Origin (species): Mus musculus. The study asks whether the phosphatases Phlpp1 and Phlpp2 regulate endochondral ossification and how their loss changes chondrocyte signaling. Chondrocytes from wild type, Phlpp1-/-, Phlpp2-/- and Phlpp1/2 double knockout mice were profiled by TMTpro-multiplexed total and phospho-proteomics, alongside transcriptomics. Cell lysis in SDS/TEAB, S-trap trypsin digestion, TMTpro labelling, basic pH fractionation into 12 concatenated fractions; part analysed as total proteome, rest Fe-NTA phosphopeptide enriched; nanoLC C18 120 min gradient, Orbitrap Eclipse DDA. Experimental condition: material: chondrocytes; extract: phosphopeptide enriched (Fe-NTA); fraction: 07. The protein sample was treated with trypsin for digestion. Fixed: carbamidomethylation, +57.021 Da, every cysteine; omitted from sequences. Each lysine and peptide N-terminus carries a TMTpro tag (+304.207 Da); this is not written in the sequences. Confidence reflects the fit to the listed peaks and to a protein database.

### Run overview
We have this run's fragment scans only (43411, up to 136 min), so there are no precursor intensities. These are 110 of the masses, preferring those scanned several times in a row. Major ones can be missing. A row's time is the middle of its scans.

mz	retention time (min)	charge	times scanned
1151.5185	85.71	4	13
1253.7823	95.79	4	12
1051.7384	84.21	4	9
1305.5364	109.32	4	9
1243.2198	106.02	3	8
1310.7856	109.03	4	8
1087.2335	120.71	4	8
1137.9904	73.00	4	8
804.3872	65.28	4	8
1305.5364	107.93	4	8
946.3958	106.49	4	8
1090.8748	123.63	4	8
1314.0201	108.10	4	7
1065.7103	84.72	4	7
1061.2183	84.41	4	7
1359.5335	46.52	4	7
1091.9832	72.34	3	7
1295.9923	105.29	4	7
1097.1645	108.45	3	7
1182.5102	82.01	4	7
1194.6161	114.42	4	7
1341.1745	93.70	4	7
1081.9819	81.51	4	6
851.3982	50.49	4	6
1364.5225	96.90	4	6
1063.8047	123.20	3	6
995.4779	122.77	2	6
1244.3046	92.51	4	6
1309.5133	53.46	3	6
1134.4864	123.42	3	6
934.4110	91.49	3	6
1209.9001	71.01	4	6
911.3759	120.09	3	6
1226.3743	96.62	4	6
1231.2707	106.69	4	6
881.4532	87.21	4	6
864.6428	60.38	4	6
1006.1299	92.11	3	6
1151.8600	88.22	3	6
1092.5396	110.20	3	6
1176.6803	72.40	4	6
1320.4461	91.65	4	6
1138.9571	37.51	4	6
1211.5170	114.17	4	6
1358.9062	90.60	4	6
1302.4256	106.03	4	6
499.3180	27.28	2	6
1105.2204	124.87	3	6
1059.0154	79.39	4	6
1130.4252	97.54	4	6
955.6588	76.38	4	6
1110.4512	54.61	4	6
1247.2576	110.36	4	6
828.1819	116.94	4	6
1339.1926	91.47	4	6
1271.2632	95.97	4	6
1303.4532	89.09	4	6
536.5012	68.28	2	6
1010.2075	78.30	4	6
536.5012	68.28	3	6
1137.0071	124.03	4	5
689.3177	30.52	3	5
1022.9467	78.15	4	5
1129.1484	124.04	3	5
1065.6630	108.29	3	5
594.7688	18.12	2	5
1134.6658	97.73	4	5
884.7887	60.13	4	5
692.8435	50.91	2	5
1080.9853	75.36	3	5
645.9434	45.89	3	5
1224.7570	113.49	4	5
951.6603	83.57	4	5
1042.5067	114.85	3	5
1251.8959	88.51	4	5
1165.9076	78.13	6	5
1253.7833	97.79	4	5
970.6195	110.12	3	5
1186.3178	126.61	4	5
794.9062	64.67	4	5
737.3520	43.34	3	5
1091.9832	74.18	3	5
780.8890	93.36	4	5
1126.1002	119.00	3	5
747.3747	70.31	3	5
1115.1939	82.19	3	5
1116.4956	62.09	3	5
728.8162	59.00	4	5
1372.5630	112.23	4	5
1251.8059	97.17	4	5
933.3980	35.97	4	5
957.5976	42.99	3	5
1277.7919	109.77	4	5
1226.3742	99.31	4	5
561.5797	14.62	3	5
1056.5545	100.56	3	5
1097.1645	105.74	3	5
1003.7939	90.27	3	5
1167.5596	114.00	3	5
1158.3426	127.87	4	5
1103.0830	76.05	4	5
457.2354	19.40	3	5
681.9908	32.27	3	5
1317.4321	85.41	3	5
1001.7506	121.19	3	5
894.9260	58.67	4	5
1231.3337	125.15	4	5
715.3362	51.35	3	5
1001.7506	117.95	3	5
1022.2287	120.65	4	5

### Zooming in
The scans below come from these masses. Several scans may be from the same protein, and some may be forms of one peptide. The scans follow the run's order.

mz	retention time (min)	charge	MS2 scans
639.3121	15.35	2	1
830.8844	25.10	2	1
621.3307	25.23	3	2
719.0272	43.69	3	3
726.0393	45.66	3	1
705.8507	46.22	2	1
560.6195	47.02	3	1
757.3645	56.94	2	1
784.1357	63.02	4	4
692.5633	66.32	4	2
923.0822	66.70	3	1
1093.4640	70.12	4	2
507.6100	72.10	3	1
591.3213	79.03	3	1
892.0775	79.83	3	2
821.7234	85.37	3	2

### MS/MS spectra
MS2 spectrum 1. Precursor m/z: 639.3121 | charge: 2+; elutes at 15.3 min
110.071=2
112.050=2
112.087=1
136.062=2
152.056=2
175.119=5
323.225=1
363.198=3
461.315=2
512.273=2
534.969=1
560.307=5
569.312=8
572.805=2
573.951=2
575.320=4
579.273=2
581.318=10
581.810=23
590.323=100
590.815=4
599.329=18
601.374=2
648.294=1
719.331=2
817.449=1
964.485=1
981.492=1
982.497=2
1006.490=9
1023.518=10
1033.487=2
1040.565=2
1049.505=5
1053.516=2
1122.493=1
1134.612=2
Peptide: RAS[Phospho]SESTR 0.98
Peaks accounted for:
  175.119 y1
  363.198 y3
  579.273 y5
  461.315 b1
  648.294 y6-H3PO4
  719.331 y7-H3PO4
  601.374 b3-H3PO4
  817.449 b5-H3PO4
  590.323 parent-H3PO4 2+
  112.087 imm(R-NH3)

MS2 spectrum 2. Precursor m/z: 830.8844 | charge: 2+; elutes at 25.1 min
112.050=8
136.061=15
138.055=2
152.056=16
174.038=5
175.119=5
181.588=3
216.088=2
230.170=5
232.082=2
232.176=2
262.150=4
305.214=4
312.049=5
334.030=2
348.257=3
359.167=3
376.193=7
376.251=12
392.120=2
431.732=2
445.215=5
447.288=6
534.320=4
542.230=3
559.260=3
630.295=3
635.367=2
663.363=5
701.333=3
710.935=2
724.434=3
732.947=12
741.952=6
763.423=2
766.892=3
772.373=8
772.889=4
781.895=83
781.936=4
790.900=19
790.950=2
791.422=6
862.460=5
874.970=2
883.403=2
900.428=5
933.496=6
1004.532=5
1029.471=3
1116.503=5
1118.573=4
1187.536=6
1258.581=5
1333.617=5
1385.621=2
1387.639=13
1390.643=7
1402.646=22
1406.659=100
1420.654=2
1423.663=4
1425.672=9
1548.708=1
Peptide: AASEQAAANS[Phospho]NSR 0.99
Peaks accounted for:
  175.119 y1
  262.150 y2
  376.193 y3
  376.251 b1
  447.288 b2
  534.320 b3
  663.363 b4
  791.422 b5
  862.460 b6
  933.496 b7
  1004.532 b8
  1118.573 b9
  359.167 y3-NH3
  445.215 y4-H3PO4
  559.260 y5-H3PO4
  630.295 y6-H3PO4
  701.333 y7-H3PO4
  772.373 y8-H3PO4
  900.428 y9-H3PO4
  1029.471 y10-H3PO4
  1116.503 y11-H3PO4
  1187.536 y12-H3PO4
  348.257 a1
  635.367 a4
  763.423 a5
  781.895 parent-H3PO4 2+
  305.214 whole tag

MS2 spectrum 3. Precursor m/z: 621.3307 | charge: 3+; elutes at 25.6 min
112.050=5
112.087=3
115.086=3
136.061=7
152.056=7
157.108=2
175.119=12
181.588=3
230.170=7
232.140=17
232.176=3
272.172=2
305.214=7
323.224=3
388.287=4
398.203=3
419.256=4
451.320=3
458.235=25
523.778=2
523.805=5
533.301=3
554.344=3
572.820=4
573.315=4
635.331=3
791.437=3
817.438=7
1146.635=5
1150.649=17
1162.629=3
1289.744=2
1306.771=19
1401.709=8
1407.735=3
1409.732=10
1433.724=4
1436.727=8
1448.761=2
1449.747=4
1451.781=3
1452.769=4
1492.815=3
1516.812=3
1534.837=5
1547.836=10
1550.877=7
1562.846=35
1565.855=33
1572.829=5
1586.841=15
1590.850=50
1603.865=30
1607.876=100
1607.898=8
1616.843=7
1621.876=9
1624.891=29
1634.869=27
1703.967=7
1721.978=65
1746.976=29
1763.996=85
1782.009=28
Peptide: NSERKT[Phospho]PEGR 0.90
Peaks accounted for:
  175.119 y1
  232.140 y2
  458.235 y4
  419.256 b1
  635.331 b3
  791.437 b4
  157.108 y1-H2O
  1306.771 b6-H3PO4
  112.087 imm(R-NH3)
  305.214 whole tag

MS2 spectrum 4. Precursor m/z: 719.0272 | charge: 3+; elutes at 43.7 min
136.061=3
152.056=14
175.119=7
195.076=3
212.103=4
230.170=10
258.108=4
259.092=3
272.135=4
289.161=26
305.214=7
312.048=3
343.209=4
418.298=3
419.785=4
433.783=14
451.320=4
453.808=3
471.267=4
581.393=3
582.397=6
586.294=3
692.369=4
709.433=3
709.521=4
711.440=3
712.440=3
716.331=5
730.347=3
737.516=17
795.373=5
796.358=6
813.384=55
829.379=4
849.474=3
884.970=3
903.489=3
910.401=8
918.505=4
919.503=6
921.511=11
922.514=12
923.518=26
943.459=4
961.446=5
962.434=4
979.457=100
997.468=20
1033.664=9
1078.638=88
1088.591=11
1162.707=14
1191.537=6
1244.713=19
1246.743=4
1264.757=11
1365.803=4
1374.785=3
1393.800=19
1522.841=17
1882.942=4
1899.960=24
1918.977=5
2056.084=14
Peptide: KEPDPS[Phospho]PPSQDNR 0.99
Peaks accounted for:
  175.119 y1
  289.161 y2
  716.331 y6
  813.384 y7
  737.516 b1
  433.783 b2 2+
  1078.638 b4
  272.135 y2-NH3
  795.373 y7-H2O
  796.358 y7-NH3
  979.457 y9-H3PO4
  1191.537 y11-H3PO4
  1244.713 b6-H3PO4
  884.970 b11-H3PO4 2+
  709.521 a1
  305.214 whole tag

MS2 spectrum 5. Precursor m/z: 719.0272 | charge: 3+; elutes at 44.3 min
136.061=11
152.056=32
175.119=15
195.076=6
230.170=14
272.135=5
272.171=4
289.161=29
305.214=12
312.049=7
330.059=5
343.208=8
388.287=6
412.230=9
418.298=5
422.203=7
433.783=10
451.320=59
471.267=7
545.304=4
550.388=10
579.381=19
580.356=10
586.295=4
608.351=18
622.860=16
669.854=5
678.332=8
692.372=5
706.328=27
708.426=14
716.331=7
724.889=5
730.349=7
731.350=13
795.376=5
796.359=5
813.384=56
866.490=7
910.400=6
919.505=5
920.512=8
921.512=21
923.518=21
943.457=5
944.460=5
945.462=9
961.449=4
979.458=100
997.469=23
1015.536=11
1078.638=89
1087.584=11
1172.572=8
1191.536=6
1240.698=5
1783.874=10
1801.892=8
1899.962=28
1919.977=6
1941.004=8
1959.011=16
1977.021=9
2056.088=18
The same precursor as scan 4. The peaks in common include scan 4's b2 2+, b4, y1, y2, y6 and y7.
Peptide: KEPDPS[Phospho]PPSQDNR 0.99
Peaks accounted for:
  175.119 y1
  289.161 y2
  716.331 y6
  813.384 y7
  433.783 b2 2+
  1078.638 b4
  272.135 y2-NH3
  795.376 y7-H2O
  796.359 y7-NH3
  979.458 y9-H3PO4
  1191.536 y11-H3PO4
  622.860 b6-H3PO4 2+
  305.214 whole tag

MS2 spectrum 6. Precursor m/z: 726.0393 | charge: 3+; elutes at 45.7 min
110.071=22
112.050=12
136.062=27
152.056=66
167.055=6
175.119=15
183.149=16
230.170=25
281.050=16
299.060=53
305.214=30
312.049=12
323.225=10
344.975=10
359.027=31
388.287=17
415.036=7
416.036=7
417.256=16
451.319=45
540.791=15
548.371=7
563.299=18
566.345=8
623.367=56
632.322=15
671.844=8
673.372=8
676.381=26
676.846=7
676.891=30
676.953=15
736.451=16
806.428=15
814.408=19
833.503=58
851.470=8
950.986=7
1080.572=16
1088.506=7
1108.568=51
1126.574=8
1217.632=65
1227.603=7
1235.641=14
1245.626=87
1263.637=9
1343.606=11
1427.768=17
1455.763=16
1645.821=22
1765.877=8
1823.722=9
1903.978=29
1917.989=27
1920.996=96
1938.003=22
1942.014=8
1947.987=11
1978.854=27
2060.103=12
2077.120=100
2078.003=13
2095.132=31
Peptide: T[Phospho]RYGSQEHPIGDK 0.50 or TRYGS[Phospho]QEHPIGDK 0.45
Peaks accounted for, assuming the first:
  451.319 y1
  566.345 y2
  623.367 y3
  736.451 y4
  833.503 y5
  417.256 y5 2+
  1343.606 b8
  851.470 b5-H3PO4
  1108.568 b7-H3PO4
  1245.626 b8-H3PO4
  671.844 b9-H3PO4 2+
  1455.763 b10-H3PO4
  814.408 b12-H3PO4 2+
  110.071 imm(H)
  305.214 whole tag

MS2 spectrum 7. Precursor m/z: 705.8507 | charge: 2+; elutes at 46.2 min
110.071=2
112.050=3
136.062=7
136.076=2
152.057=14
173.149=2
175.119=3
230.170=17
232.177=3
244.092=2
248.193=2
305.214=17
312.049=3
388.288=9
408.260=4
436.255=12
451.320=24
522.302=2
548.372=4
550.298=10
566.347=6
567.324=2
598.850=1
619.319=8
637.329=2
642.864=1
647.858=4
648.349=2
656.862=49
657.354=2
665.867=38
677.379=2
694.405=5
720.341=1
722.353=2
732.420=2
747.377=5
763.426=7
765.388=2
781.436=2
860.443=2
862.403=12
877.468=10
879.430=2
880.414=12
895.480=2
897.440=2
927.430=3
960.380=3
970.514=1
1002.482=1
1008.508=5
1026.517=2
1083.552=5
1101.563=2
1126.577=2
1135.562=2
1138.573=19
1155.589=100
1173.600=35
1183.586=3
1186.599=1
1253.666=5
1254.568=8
Peptide: MNS[Phospho]GGEK 0.98
Peaks accounted for:
  451.320 y1
  694.405 y4
  436.255 b1
  550.298 b2
  960.380 b6
  677.379 y4-NH3
  763.426 y5-H3PO4
  877.468 y6-H3PO4
  619.319 b3-H3PO4
  862.403 b6-H3PO4
  408.260 a1
  522.302 a2
  656.862 parent-H3PO4 2+
  244.092 internal GGE
  305.214 whole tag

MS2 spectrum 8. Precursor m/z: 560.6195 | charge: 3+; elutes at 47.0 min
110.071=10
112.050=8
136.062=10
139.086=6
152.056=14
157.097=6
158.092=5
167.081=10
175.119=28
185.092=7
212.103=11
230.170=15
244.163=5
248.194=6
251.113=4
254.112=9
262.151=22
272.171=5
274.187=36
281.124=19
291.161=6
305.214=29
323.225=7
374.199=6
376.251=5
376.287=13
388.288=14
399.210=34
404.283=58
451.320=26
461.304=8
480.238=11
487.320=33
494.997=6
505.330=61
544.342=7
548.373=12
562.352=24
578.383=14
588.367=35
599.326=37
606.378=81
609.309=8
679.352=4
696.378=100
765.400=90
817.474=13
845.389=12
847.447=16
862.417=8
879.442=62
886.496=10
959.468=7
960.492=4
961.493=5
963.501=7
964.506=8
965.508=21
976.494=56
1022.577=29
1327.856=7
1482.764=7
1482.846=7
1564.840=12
Peptide: VTTPNS[Phospho]PSLHSR 0.99
Peaks accounted for:
  175.119 y1
  262.151 y2
  399.210 y3
  599.326 y5
  696.378 y6
  404.283 b1
  505.330 b2
  606.378 b3
  817.474 b5
  158.092 y1-NH3
  291.161 y5-H2O 2+
  679.352 y6-NH3
  765.400 y7-H3PO4
  879.442 y8-H3PO4
  976.494 y9-H3PO4
  487.320 b2-H2O
  588.367 b3-H2O
  886.496 b6-H3PO4
  376.287 a1
  578.383 a3
  157.097 internal PS-CO
  167.081 internal PS-H2O
  185.092 internal PS
  212.103 internal PN
  110.071 imm(H)
  305.214 whole tag

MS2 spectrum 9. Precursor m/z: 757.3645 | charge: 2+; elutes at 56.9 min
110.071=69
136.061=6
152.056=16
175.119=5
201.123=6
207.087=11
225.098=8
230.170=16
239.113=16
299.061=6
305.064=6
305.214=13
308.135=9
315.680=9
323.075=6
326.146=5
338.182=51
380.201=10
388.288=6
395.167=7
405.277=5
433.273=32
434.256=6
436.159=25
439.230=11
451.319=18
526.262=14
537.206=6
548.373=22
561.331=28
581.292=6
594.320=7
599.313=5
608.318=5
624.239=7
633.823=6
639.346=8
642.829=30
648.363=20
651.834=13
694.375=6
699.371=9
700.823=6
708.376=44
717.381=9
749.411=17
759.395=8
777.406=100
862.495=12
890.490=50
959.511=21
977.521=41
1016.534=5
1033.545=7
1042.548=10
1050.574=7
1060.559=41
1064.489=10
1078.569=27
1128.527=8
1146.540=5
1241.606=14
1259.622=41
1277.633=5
Peptide: QQSEISTHS[Phospho]I 0.99
Peaks accounted for:
  436.159 y3
  537.206 y4
  624.239 y5
  433.273 b1
  561.331 b2
  648.363 b3
  777.406 b4
  890.490 b5
  977.521 b6
  1078.569 b7
  608.318 b8 2+
  201.123 y2-H3PO4
  338.182 y3-H3PO4
  439.230 y4-H3PO4
  526.262 y5-H3PO4
  639.346 y6-H3PO4
  759.395 b4-H2O
  959.511 b6-H2O
  1060.559 b7-H2O
  599.313 b8-H2O 2+
  642.829 b9-H3PO4 2+
  405.277 a1
  749.411 a4
  862.495 a5
  1050.574 a7
  708.376 parent-H3PO4 2+
  239.113 internal TH
  305.064 internal HS[Phospho]
  308.135 internal STH-H2O
  326.146 internal STH
  110.071 imm(H)
  305.214 whole tag

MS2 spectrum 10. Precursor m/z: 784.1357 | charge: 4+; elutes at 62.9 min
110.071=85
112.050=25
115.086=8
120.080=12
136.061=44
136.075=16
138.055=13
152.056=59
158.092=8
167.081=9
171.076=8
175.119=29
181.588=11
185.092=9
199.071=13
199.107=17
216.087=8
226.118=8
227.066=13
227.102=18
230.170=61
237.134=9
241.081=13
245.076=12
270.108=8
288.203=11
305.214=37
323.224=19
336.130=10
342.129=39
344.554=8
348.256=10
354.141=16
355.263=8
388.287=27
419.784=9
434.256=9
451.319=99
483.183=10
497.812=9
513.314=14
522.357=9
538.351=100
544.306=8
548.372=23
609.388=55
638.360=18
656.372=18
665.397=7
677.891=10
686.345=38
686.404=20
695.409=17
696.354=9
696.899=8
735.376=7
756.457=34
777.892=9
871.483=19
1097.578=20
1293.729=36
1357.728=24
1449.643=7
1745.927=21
Peptide: KTSS[Phospho]M[Oxidation]SEVHTDEPEDFASK 0.55 or KTS[Phospho]SM[Oxidation]SEVHTDEPEDFASK 0.35
Peaks accounted for, assuming the first:
  451.319 y1
  538.351 y2
  609.388 y3
  756.457 y4
  871.483 y5
  1097.578 y7
  419.784 b2 2+
  777.892 b8 2+
  497.812 b4-H3PO4 2+
  1357.728 b7-H3PO4
  336.130 internal HTD-H2O
  342.129 internal DEP
  354.141 internal HTD
  483.183 internal HTDE
  110.071 imm(H)
  120.080 imm(F)
  305.214 whole tag

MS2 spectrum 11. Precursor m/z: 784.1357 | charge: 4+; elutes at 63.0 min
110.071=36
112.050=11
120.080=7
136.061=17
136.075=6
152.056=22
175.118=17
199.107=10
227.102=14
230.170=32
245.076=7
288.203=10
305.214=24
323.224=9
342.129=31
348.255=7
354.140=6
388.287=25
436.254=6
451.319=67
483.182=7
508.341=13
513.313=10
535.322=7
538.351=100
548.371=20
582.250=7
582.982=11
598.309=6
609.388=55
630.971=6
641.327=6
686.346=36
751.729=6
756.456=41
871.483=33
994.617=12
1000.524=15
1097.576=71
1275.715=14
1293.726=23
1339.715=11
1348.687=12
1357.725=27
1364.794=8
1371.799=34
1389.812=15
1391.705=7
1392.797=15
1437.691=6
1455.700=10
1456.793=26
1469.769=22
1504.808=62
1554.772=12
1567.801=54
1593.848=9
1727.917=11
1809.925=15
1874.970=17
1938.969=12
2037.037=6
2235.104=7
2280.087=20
Peptide: KTSS[Phospho]M[Oxidation]SEVHTDEPEDFASK 0.40 or KTS[Phospho]SM[Oxidation]SEVHTDEPEDFASK 0.35 or KTSSM[Oxidation]S[Phospho]EVHTDEPEDFASK 0.10 or KT[Phospho]SSM[Oxidation]SEVHTDEPEDFASK 0.10
Peaks accounted for, assuming the first:
  451.319 y1
  538.351 y2
  609.388 y3
  756.456 y4
  871.483 y5
  1000.524 y6
  1097.576 y7
  1455.700 b7
  1554.772 b8
  994.617 b4-H3PO4
  1357.725 b7-H3PO4
  1391.705 b7-CH4SO
  1437.691 b7-H2O
  1456.793 b8-H3PO4
  1593.848 b9-H3PO4
  1809.925 b11-H3PO4
  1938.969 b12-H3PO4
  2280.087 b15-H3PO4
  199.107 internal EP-CO
  227.102 internal EP
  245.076 internal DE
  342.129 internal DEP
  354.140 internal HTD
  483.182 internal HTDE
  110.071 imm(H)
  120.080 imm(F)
  305.214 whole tag

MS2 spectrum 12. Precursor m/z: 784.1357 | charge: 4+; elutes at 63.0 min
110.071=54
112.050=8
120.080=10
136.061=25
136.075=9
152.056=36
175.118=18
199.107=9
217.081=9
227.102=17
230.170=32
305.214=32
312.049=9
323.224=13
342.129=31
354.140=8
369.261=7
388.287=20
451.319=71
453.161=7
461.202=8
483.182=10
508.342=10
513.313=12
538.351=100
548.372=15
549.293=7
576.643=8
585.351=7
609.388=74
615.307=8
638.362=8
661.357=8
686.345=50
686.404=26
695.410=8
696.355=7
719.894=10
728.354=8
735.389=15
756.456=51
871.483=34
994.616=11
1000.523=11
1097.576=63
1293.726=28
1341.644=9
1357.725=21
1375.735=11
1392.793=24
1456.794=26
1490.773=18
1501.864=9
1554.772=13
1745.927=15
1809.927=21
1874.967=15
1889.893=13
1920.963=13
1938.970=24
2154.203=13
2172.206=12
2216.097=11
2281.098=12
Peptide: KTSS[Phospho]M[Oxidation]SEVHTDEPEDFASK 0.35 or KTS[Phospho]SM[Oxidation]SEVHTDEPEDFASK 0.30 or KTSSM[Oxidation]S[Phospho]EVHTDEPEDFASK 0.20 or KT[Phospho]SSM[Oxidation]SEVHTDEPEDFASK 0.10
Peaks accounted for, assuming the first:
  451.319 y1
  538.351 y2
  609.388 y3
  756.456 y4
  871.483 y5
  1000.523 y6
  1097.576 y7
  549.293 y7 2+
  1341.644 y9
  369.261 b1 2+
  728.354 b7 2+
  1554.772 b8
  994.616 b4-H3PO4
  1357.725 b7-H3PO4
  1456.794 b8-H3PO4
  1490.773 b8-CH4SO
  1809.927 b11-H3PO4
  1889.893 b11-H2O
  1938.970 b12-H3PO4
  199.107 internal EP-CO
  217.081 internal SE
  227.102 internal EP
  342.129 internal DEP
  354.140 internal HTD
  483.182 internal HTDE
  110.071 imm(H)
  120.080 imm(F)
  305.214 whole tag

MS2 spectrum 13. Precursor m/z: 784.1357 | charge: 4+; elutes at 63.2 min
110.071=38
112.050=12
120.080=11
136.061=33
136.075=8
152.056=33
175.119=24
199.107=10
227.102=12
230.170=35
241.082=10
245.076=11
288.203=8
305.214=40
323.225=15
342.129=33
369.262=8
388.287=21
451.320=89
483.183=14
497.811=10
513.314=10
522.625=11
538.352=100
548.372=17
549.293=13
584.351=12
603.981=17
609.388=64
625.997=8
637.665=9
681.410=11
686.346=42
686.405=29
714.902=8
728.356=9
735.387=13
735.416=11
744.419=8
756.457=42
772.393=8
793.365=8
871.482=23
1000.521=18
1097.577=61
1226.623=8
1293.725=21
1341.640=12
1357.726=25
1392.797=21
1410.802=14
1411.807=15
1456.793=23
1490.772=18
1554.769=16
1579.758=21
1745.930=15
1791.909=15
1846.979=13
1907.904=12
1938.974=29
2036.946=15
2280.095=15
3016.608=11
Peptide: KTSS[Phospho]M[Oxidation]SEVHTDEPEDFASK 0.45 or KTS[Phospho]SM[Oxidation]SEVHTDEPEDFASK 0.40 or KT[Phospho]SSM[Oxidation]SEVHTDEPEDFASK 0.15
Peaks accounted for, assuming the first:
  451.320 y1
  538.352 y2
  609.388 y3
  756.457 y4
  871.482 y5
  1000.521 y6
  1097.577 y7
  549.293 y7 2+
  1226.623 y8
  1341.640 y9
  1579.758 y11
  369.262 b1 2+
  728.356 b7 2+
  1554.769 b8
  1907.904 b11
  2036.946 b12
  793.365 b15 3+
  497.811 b4-H3PO4 2+
  1357.726 b7-H3PO4
  1456.793 b8-H3PO4
  1490.772 b8-CH4SO
  1938.974 b12-H3PO4
  2280.095 b15-H3PO4
  199.107 internal EP-CO
  227.102 internal EP
  245.076 internal DE
  342.129 internal DEP
  483.183 internal HTDE
  110.071 imm(H)
  120.080 imm(F)
  305.214 whole tag

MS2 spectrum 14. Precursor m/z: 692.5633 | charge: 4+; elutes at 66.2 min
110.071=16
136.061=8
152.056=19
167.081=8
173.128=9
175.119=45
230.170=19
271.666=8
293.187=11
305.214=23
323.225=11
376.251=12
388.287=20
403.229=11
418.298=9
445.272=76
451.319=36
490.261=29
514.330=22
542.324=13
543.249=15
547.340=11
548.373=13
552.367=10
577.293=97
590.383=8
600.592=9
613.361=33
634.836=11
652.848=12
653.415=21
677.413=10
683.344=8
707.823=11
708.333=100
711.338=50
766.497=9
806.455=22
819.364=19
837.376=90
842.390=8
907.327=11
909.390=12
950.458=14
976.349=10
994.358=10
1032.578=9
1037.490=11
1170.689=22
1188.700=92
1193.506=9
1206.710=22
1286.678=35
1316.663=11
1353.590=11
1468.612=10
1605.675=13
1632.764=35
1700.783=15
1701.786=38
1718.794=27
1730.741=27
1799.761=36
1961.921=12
Peptide: AS[Phospho]PALGSGHHDGSGDSLEMSSLDR 0.99
Peaks accounted for:
  175.119 y1
  403.229 y3
  490.261 y4
  577.293 y5
  708.333 y6
  837.376 y7
  950.458 y8
  1037.490 y9
  1353.590 y13
  1468.612 y14
  1605.675 y15
  1799.761 y17
  600.592 y17 3+
  376.251 b1
  543.249 b2
  711.338 b4
  707.823 b11 2+
  1730.741 b15
  909.390 b16 2+
  819.364 y7-H2O
  445.272 b2-H3PO4
  542.324 b3-H3PO4
  613.361 b4-H3PO4
  1316.663 b11-H3PO4
  1632.764 b15-H3PO4
  1961.921 b18-H3PO4
  683.344 a4
  110.071 imm(H)
  305.214 whole tag

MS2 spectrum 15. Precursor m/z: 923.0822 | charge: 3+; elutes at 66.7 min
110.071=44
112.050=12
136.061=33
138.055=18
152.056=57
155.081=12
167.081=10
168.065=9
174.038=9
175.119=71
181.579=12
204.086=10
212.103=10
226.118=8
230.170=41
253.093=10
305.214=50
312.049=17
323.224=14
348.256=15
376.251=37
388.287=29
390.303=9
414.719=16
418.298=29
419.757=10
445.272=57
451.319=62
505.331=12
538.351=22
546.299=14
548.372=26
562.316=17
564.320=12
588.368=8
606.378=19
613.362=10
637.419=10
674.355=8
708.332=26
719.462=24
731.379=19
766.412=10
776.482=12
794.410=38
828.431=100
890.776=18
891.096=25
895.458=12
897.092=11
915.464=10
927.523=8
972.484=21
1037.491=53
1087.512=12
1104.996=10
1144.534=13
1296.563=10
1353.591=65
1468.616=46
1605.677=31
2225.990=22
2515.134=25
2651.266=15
The same neutral mass as scan 14, in a different charge state and at about the same time. The peaks in common include scan 14's b1, y1, y6, y9, y13, y14 and y15.
Peptide: AS[Phospho]PALGSGHHDGSGDSLEMSSLDR 0.90
Peaks accounted for:
  175.119 y1
  708.332 y6
  1037.491 y9
  1296.563 y12
  1353.591 y13
  1468.616 y14
  1605.677 y15
  376.251 b1
  445.272 b2-H3PO4
  613.362 b4-H3PO4
  927.523 b8-H3PO4
  1144.534 b9-H2O
  348.256 a1
  110.071 imm(H)
  305.214 whole tag

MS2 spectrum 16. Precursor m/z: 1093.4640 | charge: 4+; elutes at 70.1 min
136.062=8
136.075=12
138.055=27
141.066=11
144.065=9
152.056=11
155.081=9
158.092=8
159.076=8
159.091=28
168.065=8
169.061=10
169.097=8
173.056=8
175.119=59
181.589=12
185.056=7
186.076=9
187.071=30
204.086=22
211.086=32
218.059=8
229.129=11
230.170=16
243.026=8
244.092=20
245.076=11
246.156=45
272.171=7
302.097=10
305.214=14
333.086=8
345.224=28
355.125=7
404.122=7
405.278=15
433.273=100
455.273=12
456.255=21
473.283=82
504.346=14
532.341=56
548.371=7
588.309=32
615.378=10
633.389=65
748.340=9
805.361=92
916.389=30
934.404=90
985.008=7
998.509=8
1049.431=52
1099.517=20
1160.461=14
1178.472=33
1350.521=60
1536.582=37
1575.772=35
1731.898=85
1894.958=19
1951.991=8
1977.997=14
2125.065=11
Peptide: QVTPGPATRPGYSDYTQGDS[Phospho]WGEGEGDEDEGCDQVAR 0.75 or QVTPGPATRPGYSDYT[Phospho]QGDSWGEGEGDEDEGCDQVAR 0.20
Peaks accounted for, assuming the first:
  175.119 y1
  246.156 y2
  345.224 y3
  473.283 y4
  588.309 y5
  748.340 y6
  805.361 y7
  934.404 y8
  1049.431 y9
  1178.472 y10
  1350.521 y12
  1536.582 y14
  433.273 b1
  532.341 b2
  633.389 b3
  1731.898 b14
  1894.958 b15
  998.509 b16 2+
  158.092 y1-NH3
  229.129 y2-NH3
  455.273 y4-H2O
  456.255 y4-NH3
  916.389 y8-H2O
  1160.461 y10-H2O
  615.378 b3-H2O
  1977.997 b16-H2O
  405.278 a1
  504.346 a2
  155.081 internal PG
  159.076 internal GE-CO
  169.061 internal GE-H2O
  169.097 internal PA
  173.056 internal GD
  187.071 internal GE
  218.059 internal GC
  244.092 internal DQ
  245.076 internal DE
  302.097 internal EGD
  333.086 internal GCD
  404.122 internal CDQ
  136.075 imm(Y)
  159.091 imm(W)
  305.214 whole tag

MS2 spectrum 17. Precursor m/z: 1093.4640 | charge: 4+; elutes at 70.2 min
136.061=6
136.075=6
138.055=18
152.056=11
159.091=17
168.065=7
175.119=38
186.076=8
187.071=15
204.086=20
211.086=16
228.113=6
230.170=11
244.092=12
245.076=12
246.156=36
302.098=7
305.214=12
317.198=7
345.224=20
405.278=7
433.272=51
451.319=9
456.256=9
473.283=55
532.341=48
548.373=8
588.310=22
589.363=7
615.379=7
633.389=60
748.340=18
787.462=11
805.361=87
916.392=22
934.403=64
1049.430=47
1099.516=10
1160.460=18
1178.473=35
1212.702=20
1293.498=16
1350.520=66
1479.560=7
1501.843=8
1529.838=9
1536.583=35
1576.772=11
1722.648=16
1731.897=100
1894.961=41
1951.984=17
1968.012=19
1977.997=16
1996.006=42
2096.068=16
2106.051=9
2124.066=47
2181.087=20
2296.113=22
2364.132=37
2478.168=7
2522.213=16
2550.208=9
Peptide: QVTPGPATRPGYSDYTQGDS[Phospho]WGEGEGDEDEGCDQVAR 0.95
Peaks accounted for:
  175.119 y1
  246.156 y2
  345.224 y3
  473.283 y4
  588.310 y5
  748.340 y6
  805.361 y7
  934.403 y8
  1049.430 y9
  1178.473 y10
  1293.498 y11
  1350.520 y12
  1479.560 y13
  1536.583 y14
  1722.648 y16
  433.272 b1
  532.341 b2
  633.389 b3
  787.462 b5
  1212.702 b9
  1529.838 b12
  1731.897 b14
  1894.961 b15
  1996.006 b16
  2124.066 b17
  2181.087 b18
  2296.113 b19
  456.256 y4-NH3
  916.392 y8-H2O
  1160.460 y10-H2O
  615.379 b3-H2O
  1977.997 b16-H2O
  2106.051 b17-H2O
  405.278 a1
  1501.843 a12
  1968.012 a16
  2096.068 a17
  187.071 internal GE
  244.092 internal DQ
  245.076 internal DE
  302.098 internal EGD
  136.075 imm(Y)
  159.091 imm(W)
  305.214 whole tag

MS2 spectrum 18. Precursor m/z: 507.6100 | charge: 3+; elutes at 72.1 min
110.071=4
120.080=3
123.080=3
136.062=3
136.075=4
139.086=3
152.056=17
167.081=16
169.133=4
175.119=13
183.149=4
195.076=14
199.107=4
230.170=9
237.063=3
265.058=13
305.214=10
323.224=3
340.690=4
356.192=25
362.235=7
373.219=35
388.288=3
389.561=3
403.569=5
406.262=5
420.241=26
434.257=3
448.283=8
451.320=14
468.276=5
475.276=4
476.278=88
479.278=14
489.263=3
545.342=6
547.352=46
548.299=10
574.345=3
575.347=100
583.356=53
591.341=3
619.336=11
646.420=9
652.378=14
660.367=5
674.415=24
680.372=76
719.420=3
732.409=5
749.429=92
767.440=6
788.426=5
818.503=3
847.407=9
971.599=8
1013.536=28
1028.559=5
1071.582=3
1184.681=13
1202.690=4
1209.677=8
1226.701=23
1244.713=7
Peptide: GNVVPS[Phospho]PLPTR 0.99
Peaks accounted for:
  175.119 y1
  373.219 y3
  583.356 y5
  847.407 y7
  362.235 b1
  476.278 b2
  575.347 b3
  674.415 b4
  356.192 y3-NH3
  652.378 y6-H3PO4
  749.429 y7-H3PO4
  448.283 a2
  547.352 a3
  646.420 a4
  199.107 internal PT
  237.063 internal PS[Phospho]-CO
  265.058 internal PS[Phospho]
  305.214 whole tag

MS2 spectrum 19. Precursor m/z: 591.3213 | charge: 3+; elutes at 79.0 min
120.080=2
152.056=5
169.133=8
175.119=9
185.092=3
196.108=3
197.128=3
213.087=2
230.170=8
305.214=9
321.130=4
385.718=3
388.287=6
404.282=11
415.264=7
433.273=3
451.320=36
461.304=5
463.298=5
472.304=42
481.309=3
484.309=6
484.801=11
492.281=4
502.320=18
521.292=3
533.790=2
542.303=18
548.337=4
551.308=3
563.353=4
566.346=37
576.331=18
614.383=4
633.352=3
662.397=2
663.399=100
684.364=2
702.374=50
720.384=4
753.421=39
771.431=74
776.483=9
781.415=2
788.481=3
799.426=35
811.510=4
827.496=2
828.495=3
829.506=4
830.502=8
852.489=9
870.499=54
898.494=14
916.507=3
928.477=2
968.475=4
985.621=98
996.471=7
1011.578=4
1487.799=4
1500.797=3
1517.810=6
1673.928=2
Peptide: VGDGS[Phospho]PVLPDK 0.99
Peaks accounted for:
  451.320 y1
  566.346 y2
  663.399 y3
  776.483 y4
  404.282 b1
  461.304 b2
  576.331 b3
  633.352 b4
  996.471 b7
  702.374 b5-H3PO4
  799.426 b6-H3PO4
  898.494 b7-H3PO4
  1011.578 b8-H3PO4
  548.337 a3
  968.475 a7
  305.214 whole tag

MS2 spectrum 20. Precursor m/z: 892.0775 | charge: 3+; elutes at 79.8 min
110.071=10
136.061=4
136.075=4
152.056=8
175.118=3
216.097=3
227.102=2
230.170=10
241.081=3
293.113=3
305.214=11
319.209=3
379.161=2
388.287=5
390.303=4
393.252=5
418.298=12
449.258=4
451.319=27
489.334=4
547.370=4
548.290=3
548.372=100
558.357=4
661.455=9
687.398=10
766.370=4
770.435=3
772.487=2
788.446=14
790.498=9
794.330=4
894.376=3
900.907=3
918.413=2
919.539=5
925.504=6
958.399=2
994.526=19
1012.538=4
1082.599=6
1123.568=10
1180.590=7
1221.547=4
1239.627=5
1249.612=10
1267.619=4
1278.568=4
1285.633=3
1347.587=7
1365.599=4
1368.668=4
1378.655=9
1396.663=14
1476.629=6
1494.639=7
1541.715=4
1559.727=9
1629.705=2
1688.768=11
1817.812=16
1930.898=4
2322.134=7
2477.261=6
Peptide: IAS[Phospho]ETHS[Phospho]EGSEYEELPK 0.55 or IAS[Phospho]ETHSEGS[Phospho]EYEELPK 0.30 or IASET[Phospho]HS[Phospho]EGSEYEELPK 0.05
Peaks accounted for, assuming the first:
  451.319 y1
  548.372 y2
  661.455 y3
  790.498 y4
  919.539 y5
  1082.599 y6
  418.298 b1
  489.334 b2
  772.487 y4-H2O
  558.357 b3-H3PO4
  687.398 b4-H3PO4
  788.446 b5-H3PO4
  925.504 b6-H3PO4
  1221.547 b8-H3PO4
  1278.568 b9-H3PO4
  1365.599 b10-H3PO4
  1494.639 b11-H3PO4
  958.399 b14-H3PO4 2+
  390.303 a1
  293.113 internal EY
  110.071 imm(H)
  136.075 imm(Y)
  305.214 whole tag

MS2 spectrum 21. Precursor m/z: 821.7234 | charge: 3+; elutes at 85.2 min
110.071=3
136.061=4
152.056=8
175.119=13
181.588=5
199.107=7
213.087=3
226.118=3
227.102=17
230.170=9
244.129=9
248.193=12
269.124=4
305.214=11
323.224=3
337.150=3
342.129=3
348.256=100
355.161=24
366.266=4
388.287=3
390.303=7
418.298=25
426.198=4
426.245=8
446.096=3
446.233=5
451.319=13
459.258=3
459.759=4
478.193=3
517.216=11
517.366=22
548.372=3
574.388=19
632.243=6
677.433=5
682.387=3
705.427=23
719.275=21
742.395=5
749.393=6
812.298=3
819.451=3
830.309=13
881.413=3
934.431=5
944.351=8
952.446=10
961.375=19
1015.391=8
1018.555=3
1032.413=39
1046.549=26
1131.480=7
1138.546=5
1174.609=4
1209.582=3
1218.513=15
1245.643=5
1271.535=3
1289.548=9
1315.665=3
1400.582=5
Peptide: LVGMDPEQASVANQSDY[Phospho]VR 0.99
Peaks accounted for:
  175.119 y1
  517.216 y3
  632.243 y4
  719.275 y5
  961.375 y7
  1032.413 y8
  1131.480 y9
  1218.513 y10
  1289.548 y11
  418.298 b1
  517.366 b2
  574.388 b3
  705.427 b4
  1046.549 b7
  1174.609 b8
  1245.643 b9
  830.309 y6-NH3
  944.351 y7-NH3
  1015.391 y8-NH3
  1271.535 y11-H2O
  1400.582 y12-NH3
  390.303 a1
  677.433 a4
  1018.555 a7
  199.107 internal PE-CO
  213.087 internal DP
  227.102 internal PE
  337.150 internal PEQ-H2O
  342.129 internal DPE
  355.161 internal PEQ
  426.198 internal PEQA
  446.096 internal SDY[Phospho]
  305.214 whole tag

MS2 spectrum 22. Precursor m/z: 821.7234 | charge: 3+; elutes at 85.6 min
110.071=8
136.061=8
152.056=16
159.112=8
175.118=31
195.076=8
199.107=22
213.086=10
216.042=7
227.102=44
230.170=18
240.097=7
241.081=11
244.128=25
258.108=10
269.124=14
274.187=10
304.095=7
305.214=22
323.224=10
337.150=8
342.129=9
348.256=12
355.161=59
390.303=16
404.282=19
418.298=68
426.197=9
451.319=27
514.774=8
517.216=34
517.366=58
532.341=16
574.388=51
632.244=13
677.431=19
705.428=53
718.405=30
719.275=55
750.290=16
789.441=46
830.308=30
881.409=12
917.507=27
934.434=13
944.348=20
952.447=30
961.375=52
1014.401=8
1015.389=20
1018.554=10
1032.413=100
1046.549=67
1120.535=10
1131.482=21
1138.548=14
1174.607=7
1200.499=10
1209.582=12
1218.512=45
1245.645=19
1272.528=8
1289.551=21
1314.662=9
The same precursor as scan 21 and at about the same time. Shared peaks include scan 21's y3, y4, y5, y7, y8, y9, y10 and y11.
Peptide: LVGMDPEQASVANQSDY[Phospho]VR 0.98
Peaks accounted for:
  175.118 y1
  274.187 y2
  517.216 y3
  632.244 y4
  719.275 y5
  961.375 y7
  1032.413 y8
  1131.482 y9
  1218.512 y10
  1289.551 y11
  418.298 b1
  517.366 b2
  574.388 b3
  705.428 b4
  917.507 b6
  1046.549 b7
  1174.607 b8
  1245.645 b9
  830.308 y6-NH3
  944.348 y7-NH3
  1014.401 y8-H2O
  1015.389 y8-NH3
  1200.499 y10-H2O
  1272.528 y11-NH3
  1314.662 b10-H2O
  390.303 a1
  677.431 a4
  1018.554 a7
  199.107 internal PE-CO
  213.086 internal DP
  227.102 internal PE
  240.097 internal EQ-H2O
  258.108 internal EQ
  304.095 internal GMD
  337.150 internal PEQ-H2O
  342.129 internal DPE
  355.161 internal PEQ
  426.197 internal PEQA
  216.042 imm(Y(ph))
  305.214 whole tag

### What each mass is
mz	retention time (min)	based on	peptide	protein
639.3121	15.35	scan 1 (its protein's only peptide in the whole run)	RAS[Phospho]SESTR	Tbl2 (rests on one peptide)
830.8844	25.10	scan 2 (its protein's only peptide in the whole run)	AASEQAAANS[Phospho]NSR	Lmf2 (rests on one peptide)
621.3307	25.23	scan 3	NSERKT[Phospho]PEGR	Tomm70
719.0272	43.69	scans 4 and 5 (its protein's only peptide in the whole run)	KEPDPS[Phospho]PPSQDNR	Cobl (rests on one peptide)
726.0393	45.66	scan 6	T[Phospho]RYGSQEHPIGDK (site uncertain)	Rasa3
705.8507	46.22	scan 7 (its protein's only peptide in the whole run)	MNS[Phospho]GGEK	Rapgef4 (rests on one peptide)
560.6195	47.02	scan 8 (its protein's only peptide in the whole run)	VTTPNS[Phospho]PSLHSR	Cobl (rests on one peptide)
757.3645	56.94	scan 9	QQSEISTHS[Phospho]I	Rasa3
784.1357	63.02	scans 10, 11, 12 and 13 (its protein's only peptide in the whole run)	KTSS[Phospho]M[Oxidation]SEVHTDEPEDFASK (site uncertain)	Slc8a3 (rests on one peptide)
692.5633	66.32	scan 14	AS[Phospho]PALGSGHHDGSGDSLEMSSLDR	Tomm70
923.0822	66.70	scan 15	AS[Phospho]PALGSGHHDGSGDSLEMSSLDR	Tomm70
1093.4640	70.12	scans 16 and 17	QVTPGPATRPGYSDYTQGDS[Phospho]WGEGEGDEDEGCDQVAR	Arl6ip6
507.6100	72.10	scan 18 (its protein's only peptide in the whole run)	GNVVPS[Phospho]PLPTR	Carhsp1 (rests on one peptide)
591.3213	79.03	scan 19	VGDGS[Phospho]PVLPDK	Arl6ip6
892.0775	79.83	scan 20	IAS[Phospho]ETHS[Phospho]EGSEYEELPK (site uncertain)	Prrc2b
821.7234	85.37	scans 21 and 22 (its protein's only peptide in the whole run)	LVGMDPEQASVANQSDY[Phospho]VR	Zdhhc20 (rests on one peptide)

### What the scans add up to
- Scans 3, 14 and 15: 2 peptides of Mitochondrial import receptor subunit TOM70 (Tomm70, Q9CZW5). These scans cover residues 83-116 of its 611 residues.
- Scans 4, 5 and 8: 2 peptides of Protein cordon-bleu (Cobl, Q5NBX1). These scans cover residues 289-300 and 671-683 of its 1337 residues.
- Scans 6 and 9: 2 peptides of Ras GTPase-activating protein 3 (Rasa3, Q60790). These scans cover residues 805-817 and 825-834 of its 834 residues.
- Scans 16, 17 and 19: 2 peptides of ADP-ribosylation factor-like protein 6-interacting protein 6 (Arl6ip6, Q8BH07). These scans cover residues 17-53 and 76-86 of its 226 residues.